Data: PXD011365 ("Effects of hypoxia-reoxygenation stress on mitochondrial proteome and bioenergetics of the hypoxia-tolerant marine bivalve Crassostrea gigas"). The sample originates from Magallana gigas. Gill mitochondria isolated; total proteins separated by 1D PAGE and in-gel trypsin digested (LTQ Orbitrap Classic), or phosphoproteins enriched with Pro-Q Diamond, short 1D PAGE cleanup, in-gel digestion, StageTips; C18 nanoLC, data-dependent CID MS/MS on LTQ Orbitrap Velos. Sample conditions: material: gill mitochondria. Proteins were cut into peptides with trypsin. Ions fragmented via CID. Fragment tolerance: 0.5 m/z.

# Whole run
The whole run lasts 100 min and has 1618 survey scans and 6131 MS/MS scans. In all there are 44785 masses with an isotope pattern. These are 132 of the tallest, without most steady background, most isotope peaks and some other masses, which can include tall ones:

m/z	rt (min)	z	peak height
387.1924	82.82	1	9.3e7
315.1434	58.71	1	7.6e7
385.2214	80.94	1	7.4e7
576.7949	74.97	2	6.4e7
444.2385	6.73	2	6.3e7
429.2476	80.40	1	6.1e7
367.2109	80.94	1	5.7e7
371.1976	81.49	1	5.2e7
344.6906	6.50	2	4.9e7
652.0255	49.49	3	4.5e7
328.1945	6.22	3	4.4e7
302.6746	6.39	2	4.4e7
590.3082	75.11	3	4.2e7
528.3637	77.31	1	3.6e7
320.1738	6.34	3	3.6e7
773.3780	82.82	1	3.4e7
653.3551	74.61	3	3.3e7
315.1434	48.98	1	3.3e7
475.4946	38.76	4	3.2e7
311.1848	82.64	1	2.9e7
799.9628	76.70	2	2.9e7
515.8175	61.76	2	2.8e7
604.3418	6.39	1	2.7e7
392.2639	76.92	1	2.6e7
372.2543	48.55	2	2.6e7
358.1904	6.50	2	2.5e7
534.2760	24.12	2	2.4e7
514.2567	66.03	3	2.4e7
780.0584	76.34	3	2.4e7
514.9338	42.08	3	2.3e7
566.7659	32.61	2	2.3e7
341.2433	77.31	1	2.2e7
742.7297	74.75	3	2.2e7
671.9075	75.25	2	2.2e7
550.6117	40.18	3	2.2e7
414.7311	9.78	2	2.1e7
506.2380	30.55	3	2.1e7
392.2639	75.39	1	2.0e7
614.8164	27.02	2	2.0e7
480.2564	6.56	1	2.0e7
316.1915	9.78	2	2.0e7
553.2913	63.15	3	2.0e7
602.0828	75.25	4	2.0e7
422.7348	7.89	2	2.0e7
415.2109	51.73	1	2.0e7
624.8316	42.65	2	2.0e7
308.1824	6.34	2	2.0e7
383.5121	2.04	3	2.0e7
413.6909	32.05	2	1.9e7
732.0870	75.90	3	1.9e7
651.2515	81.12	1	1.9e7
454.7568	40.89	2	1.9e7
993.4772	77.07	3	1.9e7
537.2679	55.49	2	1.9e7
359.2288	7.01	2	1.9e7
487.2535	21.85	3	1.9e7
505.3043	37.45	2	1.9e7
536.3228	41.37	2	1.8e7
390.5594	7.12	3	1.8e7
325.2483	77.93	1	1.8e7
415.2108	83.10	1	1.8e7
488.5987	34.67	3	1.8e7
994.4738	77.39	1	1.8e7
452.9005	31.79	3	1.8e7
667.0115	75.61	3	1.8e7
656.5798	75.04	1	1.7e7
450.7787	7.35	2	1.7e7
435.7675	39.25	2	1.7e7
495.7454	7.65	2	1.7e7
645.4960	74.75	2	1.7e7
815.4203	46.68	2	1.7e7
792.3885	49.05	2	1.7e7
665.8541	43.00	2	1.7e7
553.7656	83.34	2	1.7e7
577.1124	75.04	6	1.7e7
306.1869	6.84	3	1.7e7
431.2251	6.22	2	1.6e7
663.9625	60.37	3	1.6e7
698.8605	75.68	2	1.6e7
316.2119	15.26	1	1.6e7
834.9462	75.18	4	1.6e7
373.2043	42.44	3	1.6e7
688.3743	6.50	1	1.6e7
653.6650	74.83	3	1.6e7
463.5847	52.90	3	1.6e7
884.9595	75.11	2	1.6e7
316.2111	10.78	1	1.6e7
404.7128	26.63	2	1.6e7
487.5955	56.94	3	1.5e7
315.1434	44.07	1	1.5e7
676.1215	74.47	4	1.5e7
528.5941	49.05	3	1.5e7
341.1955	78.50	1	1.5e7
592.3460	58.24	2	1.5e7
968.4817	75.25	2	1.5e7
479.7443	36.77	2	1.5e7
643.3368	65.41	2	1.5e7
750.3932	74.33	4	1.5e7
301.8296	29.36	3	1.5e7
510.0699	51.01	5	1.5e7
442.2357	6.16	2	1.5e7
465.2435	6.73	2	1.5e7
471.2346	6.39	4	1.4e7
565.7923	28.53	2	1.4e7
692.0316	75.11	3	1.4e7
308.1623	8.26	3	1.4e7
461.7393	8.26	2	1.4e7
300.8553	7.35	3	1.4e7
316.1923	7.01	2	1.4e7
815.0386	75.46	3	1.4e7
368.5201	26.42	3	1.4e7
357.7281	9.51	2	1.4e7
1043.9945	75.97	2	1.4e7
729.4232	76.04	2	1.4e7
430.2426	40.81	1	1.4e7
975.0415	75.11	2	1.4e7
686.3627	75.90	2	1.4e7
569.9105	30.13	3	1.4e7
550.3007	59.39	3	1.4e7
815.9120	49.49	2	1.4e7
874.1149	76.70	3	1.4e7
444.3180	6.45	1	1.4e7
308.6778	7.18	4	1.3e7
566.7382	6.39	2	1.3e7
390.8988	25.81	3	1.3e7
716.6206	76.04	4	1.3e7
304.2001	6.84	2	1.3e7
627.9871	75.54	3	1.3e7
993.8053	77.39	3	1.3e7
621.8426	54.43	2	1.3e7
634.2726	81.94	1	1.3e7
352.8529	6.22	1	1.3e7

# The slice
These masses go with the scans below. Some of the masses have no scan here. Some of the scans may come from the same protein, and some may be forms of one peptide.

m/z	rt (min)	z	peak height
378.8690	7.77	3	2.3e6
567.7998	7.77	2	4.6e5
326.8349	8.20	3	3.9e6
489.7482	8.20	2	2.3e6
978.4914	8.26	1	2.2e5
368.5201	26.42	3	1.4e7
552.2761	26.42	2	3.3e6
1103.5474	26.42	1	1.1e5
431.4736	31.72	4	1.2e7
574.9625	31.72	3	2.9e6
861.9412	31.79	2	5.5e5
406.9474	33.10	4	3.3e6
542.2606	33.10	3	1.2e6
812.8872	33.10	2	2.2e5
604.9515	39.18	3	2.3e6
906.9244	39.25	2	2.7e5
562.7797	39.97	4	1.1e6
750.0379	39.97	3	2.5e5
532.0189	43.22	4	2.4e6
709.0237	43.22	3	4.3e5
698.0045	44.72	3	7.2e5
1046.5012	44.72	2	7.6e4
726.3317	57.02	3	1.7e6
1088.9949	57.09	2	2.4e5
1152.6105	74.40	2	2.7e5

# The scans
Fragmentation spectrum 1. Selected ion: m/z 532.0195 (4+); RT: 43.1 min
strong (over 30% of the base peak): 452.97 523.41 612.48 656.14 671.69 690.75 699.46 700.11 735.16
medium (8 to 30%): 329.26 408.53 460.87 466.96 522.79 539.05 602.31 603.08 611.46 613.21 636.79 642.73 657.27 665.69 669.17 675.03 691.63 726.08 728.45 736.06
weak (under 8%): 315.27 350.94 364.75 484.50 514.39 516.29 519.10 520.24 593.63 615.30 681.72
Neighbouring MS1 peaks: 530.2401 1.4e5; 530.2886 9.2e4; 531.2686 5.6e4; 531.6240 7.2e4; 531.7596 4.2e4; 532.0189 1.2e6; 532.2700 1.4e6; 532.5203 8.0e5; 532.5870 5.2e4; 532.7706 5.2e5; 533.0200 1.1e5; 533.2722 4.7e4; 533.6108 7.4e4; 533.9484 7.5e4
Fragment matches:
329.26 b3
364.75 b7²⁺
408.53 b8²⁺ or y10³⁺
452.97 y7²⁺
516.29 b10-H2O²⁺
539.05 y9²⁺
602.31 b12-H2O²⁺
611.46 b12²⁺
612.48 y10²⁺
615.30 y5-H2O
656.14 y11²⁺
669.17 b13²⁺
671.69 y18³⁺
699.46 y12²⁺
728.45 b7
735.16 y13²⁺
Peptide call: LSKQEAASSFGDDRMLIEK
Confidence in the match: 0.99

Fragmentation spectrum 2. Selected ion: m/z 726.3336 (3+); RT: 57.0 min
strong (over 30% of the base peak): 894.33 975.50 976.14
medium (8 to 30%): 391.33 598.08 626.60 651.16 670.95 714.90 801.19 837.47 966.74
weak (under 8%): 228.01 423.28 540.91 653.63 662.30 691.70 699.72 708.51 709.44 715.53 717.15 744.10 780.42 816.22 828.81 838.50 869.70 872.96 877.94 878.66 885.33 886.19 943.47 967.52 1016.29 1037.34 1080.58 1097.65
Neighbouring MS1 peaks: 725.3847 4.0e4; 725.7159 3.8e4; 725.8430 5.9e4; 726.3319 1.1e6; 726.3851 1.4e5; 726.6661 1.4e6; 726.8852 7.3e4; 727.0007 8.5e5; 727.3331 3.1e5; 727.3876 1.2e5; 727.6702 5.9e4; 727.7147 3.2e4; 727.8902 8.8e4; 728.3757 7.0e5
Fragment matches:
391.33 b3
423.28 y3
670.95 b10²⁺
699.72 b11²⁺
744.10 y12²⁺
780.42 y6
801.19 y13²⁺
828.81 b13²⁺
837.47 y7
838.50 y7+i
894.33 y14²⁺
966.74 y8 or y15-H2O²⁺
975.50 y15²⁺
1016.29 b16²⁺
1080.58 y9
1097.65 b8
Peptide call: NLYWNDKYNEGEEVFEK
Confidence in the match: 0.99

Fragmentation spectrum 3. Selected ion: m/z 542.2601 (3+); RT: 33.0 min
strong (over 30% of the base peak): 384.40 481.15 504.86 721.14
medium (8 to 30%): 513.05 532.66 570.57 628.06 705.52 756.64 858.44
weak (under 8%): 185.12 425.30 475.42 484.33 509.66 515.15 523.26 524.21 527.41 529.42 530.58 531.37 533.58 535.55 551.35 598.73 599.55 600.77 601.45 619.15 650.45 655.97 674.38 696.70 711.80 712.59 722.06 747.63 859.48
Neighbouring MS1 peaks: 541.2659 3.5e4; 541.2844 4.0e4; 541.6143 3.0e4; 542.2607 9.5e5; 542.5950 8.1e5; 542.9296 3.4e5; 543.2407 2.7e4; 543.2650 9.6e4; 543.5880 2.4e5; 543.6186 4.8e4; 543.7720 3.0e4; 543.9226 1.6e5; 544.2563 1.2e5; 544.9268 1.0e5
Fragment matches:
384.40 y6²⁺
425.30 y3
481.15 y11³⁺
504.86 y12³⁺
513.05 y8²⁺
523.26 y4-NH3
570.57 y9²⁺
600.77 b10²⁺
601.45 b5
628.06 y10²⁺
721.14 y11²⁺
756.64 y12²⁺
858.44 b7
859.48 b7+i
Peptide call: IAWDDKEARDSYR
Confidence in the match: 0.99

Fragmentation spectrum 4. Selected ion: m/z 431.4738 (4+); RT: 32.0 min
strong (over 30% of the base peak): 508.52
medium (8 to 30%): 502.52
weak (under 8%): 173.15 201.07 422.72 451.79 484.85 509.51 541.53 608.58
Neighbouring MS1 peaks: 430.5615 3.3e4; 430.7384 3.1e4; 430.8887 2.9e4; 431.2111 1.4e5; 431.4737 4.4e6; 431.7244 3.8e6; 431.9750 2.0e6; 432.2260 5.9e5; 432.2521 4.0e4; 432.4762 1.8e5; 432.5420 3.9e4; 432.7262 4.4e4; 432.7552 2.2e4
Fragment matches:
173.15 a2
201.07 b2
451.79 y12³⁺
484.85 y13³⁺
502.52 y14-H2O³⁺
508.52 y14³⁺ or b5
541.53 y15³⁺
Peptide call: TVAVHSEADSLSLHTR
Confidence in the match: 0.90

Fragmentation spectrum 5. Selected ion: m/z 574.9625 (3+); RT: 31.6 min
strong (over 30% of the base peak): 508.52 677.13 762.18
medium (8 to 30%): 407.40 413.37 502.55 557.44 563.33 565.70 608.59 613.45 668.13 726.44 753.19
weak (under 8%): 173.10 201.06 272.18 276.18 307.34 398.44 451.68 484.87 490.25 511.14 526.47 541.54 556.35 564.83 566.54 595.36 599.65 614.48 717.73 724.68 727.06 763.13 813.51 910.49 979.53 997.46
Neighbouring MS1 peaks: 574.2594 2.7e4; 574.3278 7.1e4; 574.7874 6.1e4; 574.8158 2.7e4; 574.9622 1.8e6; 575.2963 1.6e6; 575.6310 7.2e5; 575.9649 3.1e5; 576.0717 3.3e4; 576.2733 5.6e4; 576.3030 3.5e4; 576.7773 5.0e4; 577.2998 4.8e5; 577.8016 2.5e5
The same neutral mass as scan 4, in a different charge state and at about the same time. Shared peaks include scan 4's b2, y13³⁺ and y15³⁺.
Fragment matches:
173.10 a2
201.06 b2
272.18 b3
276.18 y2
307.34 y5²⁺
407.40 y7²⁺
413.37 y3
484.87 y13³⁺
502.55 y14-H2O³⁺
508.52 b5 or y14³⁺
526.47 y4
541.54 y15³⁺
564.83 y10²⁺
608.59 y11²⁺
613.45 y5
614.48 y5+i
668.13 y12-H2O²⁺
677.13 y12²⁺
726.44 y6 or y13²⁺
753.19 y14-H2O²⁺
762.18 y14²⁺
813.51 y7
910.49 b9
979.53 b10-H2O
997.46 b10
Peptide call: TVAVHSEADSLSLHTR
Confidence in the match: 0.99

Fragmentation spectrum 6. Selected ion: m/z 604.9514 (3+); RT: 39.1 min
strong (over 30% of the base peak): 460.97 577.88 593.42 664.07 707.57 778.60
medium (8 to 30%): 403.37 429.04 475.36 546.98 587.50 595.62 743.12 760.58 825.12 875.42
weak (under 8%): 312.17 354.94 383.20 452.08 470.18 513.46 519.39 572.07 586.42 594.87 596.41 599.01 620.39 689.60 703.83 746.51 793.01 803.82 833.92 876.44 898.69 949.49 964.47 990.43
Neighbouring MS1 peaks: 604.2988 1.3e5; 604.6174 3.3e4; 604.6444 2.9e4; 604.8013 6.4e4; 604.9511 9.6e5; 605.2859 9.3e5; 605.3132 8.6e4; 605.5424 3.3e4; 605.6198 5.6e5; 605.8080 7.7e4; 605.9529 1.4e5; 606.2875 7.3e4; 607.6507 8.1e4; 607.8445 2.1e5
Fragment matches:
312.17 b3-NH3
383.20 b4-NH3
403.37 y6²⁺
460.97 y7²⁺
470.18 b5-NH3
546.98 y9²⁺
620.39 y10²⁺
664.07 y11²⁺
707.57 y12²⁺
743.12 y13²⁺
760.58 b14-H2O²⁺
778.60 y14²⁺
825.12 b15-H2O²⁺
875.42 b9-H2O
876.44 b9-H2O+i
990.43 b10-H2O
Peptide call: QEAASSFGDDRM[Oxidation]LIEK
Confidence in the match: 0.99

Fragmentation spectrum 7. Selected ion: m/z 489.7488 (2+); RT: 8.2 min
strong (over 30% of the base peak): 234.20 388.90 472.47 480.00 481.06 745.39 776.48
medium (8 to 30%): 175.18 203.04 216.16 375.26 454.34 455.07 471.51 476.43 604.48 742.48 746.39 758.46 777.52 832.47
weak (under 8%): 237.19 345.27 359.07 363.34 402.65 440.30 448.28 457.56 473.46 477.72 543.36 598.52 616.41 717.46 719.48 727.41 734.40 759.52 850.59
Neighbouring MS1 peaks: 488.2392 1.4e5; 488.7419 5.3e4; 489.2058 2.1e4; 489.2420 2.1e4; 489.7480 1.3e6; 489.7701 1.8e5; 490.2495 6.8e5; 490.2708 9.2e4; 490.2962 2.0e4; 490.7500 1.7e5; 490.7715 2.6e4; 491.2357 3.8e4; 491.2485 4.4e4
Fragment matches:
175.18 a2
203.04 b2
216.16 y2-H2O
234.20 y2
345.27 y3-H2O
363.34 y3
375.26 b4
388.90 y7²⁺
454.34 y8²⁺
476.43 y4
481.06 parent-H2O²⁺
598.52 b6-H2O
604.48 y5
616.41 b6
717.46 a7
719.48 y6
727.41 b7-H2O
745.39 b7
746.39 b7+i
758.46 y7-H2O
776.48 y7
777.52 y7+i
832.47 b8
Peptide call: AMGDKIESK
Confidence in the match: 0.99

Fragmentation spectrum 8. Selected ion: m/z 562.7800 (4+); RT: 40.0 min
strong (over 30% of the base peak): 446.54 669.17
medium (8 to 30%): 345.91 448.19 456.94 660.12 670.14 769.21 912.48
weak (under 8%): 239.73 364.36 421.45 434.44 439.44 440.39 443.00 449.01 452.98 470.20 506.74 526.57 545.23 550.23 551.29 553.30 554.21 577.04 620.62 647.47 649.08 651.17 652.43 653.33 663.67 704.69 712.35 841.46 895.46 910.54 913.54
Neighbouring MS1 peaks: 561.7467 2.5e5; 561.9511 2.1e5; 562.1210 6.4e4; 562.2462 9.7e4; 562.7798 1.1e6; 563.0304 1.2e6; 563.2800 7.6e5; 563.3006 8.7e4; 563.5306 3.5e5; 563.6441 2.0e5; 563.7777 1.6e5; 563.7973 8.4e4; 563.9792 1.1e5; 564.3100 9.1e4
Fragment matches:
345.91 y5²⁺
446.54 y11³⁺
456.94 b8²⁺
470.20 b4
660.12 y11-H2O²⁺ or y11-NH3²⁺
669.17 y11²⁺
712.35 b6
769.21 y13²⁺
841.46 b7
895.46 b8-NH3
912.48 b8
913.54 b8+i
Peptide call: NQKVIEEAPSTFVDPDM[Oxidation]RR
Confidence in the match: 0.99

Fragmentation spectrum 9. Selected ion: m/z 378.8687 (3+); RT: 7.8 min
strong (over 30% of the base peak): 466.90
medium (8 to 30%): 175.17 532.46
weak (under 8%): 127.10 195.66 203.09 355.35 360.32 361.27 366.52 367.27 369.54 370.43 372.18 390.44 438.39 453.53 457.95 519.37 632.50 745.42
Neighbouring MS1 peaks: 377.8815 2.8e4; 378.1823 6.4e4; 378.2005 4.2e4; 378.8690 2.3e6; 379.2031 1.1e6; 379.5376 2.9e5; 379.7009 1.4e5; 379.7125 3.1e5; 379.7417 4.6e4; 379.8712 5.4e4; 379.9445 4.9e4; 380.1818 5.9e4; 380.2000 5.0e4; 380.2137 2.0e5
Relative to scan 7, the neutral mass is about 156.10 Da heavier. Recurring here: scan 7's b2 and b7. Shifted by that mass, divided by the ion's charge: scan 7's y3 to 519.37 (y4 here), y4 to 632.50 (y5 here), y7²⁺ to 466.90 (y8²⁺ here), y8²⁺ to 532.46 (y9²⁺ here).
Fragment matches:
175.17 y1
195.66 y3²⁺
203.09 b2
355.35 y9³⁺
457.95 y8-H2O²⁺
466.90 y8²⁺
519.37 y4
532.46 y9²⁺
632.50 y5
745.42 b7
Peptide call: AMGDKIESKR
Confidence in the match: 0.99

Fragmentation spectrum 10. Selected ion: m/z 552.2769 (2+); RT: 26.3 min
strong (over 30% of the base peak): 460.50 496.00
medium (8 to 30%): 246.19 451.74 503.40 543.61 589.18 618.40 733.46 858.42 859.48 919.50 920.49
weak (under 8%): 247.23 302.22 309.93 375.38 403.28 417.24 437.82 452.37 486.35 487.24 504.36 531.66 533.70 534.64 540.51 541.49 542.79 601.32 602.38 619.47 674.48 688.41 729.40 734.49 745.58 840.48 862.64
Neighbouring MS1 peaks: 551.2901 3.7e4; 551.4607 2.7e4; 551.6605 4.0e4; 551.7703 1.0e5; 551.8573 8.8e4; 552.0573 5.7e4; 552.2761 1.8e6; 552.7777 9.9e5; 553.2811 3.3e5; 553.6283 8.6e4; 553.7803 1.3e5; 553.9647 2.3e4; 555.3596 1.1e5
Against scan 3, this peptide measures about 521.22 Da lighter. The peaks in common include scan 3's b7. Shifted by that mass, divided by the ion's charge: scan 3's y9²⁺ to 309.93 (y5²⁺ here), y11²⁺ to 460.50 (y7²⁺ here), y12²⁺ to 496.00 (y8²⁺ here).
Fragment matches:
246.19 y2
309.93 y5²⁺
375.38 y3
460.50 y7²⁺
496.00 y8²⁺
503.40 y4
504.36 y4+i
543.61 parent-H2O²⁺
618.40 y5
619.47 y5+i
729.40 b6
733.46 y6
734.49 y6+i
840.48 b7-H2O
858.42 b7
859.48 b7+i
919.50 y7
920.49 y7+i
Peptide call: IAWDDKEAR
Confidence in the match: 0.99

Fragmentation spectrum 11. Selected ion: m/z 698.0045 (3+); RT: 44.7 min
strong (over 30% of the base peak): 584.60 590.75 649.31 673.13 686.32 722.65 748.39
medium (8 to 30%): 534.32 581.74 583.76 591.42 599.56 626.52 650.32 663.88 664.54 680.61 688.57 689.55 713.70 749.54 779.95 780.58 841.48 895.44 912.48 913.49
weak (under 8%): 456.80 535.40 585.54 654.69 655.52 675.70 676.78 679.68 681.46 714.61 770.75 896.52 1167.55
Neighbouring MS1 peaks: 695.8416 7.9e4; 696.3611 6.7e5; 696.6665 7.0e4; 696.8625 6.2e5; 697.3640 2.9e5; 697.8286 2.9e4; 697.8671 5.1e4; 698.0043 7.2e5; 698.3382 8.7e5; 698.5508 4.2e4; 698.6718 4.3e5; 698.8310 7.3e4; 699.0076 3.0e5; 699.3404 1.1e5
Compared with scan 8, the neutral mass is about 156.10 Da lighter. Recurring here: that scan's b7, b8 and b8²⁺. Moved by the same mass, divided by the ion's charge: scan 8's y11²⁺ to 590.75 (y10²⁺ here).
Fragment matches:
456.80 b8²⁺
534.32 y4
535.40 y4+i
590.75 y10²⁺
599.56 b11²⁺
626.52 y11²⁺
649.31 y5
650.32 y5+i
663.88 b12-H2O²⁺
673.13 b12²⁺
722.65 b13²⁺
748.39 y6
749.54 y6+i
779.95 b14²⁺
841.48 b7
895.44 y7
896.52 y7+i
912.48 b8
913.49 b8+i
Peptide call: NQKVIEEAPSTFVDPDM[Oxidation]R
Confidence in the match: 0.90

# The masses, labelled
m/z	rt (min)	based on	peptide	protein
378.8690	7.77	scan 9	AMGDKIESKR	Propionyl-CoA carboxylase alpha chain, mitochondrial (A0A8W8IXM5)
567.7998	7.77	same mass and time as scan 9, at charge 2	AMGDKIESKR	Propionyl-CoA carboxylase alpha chain, mitochondrial (A0A8W8IXM5)
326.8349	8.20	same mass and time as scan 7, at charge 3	AMGDKIESK	Propionyl-CoA carboxylase alpha chain, mitochondrial (A0A8W8IXM5)
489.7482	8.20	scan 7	AMGDKIESK	Propionyl-CoA carboxylase alpha chain, mitochondrial (A0A8W8IXM5)
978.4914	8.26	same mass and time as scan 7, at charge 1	AMGDKIESK	Propionyl-CoA carboxylase alpha chain, mitochondrial (A0A8W8IXM5)
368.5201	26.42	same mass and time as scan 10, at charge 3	IAWDDKEAR	Propionyl-CoA carboxylase alpha chain, mitochondrial (A0A8W8IXM5) (or a close relative)
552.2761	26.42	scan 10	IAWDDKEAR	Propionyl-CoA carboxylase alpha chain, mitochondrial (A0A8W8IXM5) (or a close relative)
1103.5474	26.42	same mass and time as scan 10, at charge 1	IAWDDKEAR	Propionyl-CoA carboxylase alpha chain, mitochondrial (A0A8W8IXM5) (or a close relative)
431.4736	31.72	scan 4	TVAVHSEADSLSLHTR	Propionyl-CoA carboxylase alpha chain, mitochondrial (A0A8W8IXM5)
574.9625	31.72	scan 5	TVAVHSEADSLSLHTR	Propionyl-CoA carboxylase alpha chain, mitochondrial (A0A8W8IXM5)
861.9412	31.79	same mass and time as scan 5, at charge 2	TVAVHSEADSLSLHTR	Propionyl-CoA carboxylase alpha chain, mitochondrial (A0A8W8IXM5)
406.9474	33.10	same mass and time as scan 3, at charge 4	IAWDDKEARDSYR	Propionyl-CoA carboxylase alpha chain, mitochondrial (A0A8W8IXM5) (or a close relative)
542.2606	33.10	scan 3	IAWDDKEARDSYR	Propionyl-CoA carboxylase alpha chain, mitochondrial (A0A8W8IXM5) (or a close relative)
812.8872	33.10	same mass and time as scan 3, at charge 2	IAWDDKEARDSYR	Propionyl-CoA carboxylase alpha chain, mitochondrial (A0A8W8IXM5) (or a close relative)
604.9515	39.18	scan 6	QEAASSFGDDRM[Oxidation]LIEK	Propionyl-CoA carboxylase alpha chain, mitochondrial (A0A8W8IXM5)
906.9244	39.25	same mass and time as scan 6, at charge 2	QEAASSFGDDRM[Oxidation]LIEK	Propionyl-CoA carboxylase alpha chain, mitochondrial (A0A8W8IXM5)
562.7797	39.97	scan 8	NQKVIEEAPSTFVDPDM[Oxidation]RR	Propionyl-CoA carboxylase alpha chain, mitochondrial (A0A8W8IXM5)
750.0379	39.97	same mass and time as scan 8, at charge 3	NQKVIEEAPSTFVDPDM[Oxidation]RR	Propionyl-CoA carboxylase alpha chain, mitochondrial (A0A8W8IXM5)
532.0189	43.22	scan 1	LSKQEAASSFGDDRMLIEK	Propionyl-CoA carboxylase alpha chain, mitochondrial (A0A8W8IXM5)
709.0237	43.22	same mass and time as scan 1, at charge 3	LSKQEAASSFGDDRMLIEK	Propionyl-CoA carboxylase alpha chain, mitochondrial (A0A8W8IXM5)
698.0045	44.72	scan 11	NQKVIEEAPSTFVDPDM[Oxidation]R	Propionyl-CoA carboxylase alpha chain, mitochondrial (A0A8W8IXM5)
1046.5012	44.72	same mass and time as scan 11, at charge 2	NQKVIEEAPSTFVDPDM[Oxidation]R	Propionyl-CoA carboxylase alpha chain, mitochondrial (A0A8W8IXM5)
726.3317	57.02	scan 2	NLYWNDKYNEGEEVFEK	Propionyl-CoA carboxylase alpha chain, mitochondrial (A0A8W8IXM5)
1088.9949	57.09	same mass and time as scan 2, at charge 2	NLYWNDKYNEGEEVFEK	Propionyl-CoA carboxylase alpha chain, mitochondrial (A0A8W8IXM5)
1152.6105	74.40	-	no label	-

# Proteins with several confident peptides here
- Scans 1, 2, 3, 4, 5, 6, 7, 8, 9, 10 and 11: 10 peptides of Propionyl-CoA carboxylase alpha chain, mitochondrial (A0A8W8IXM5, Magallana gigas). These scans cover residues 42-58, 82-97, 166-175, 224-255 and 289-307 of its 721 residues. 2 of the peptides could also come from a close relative.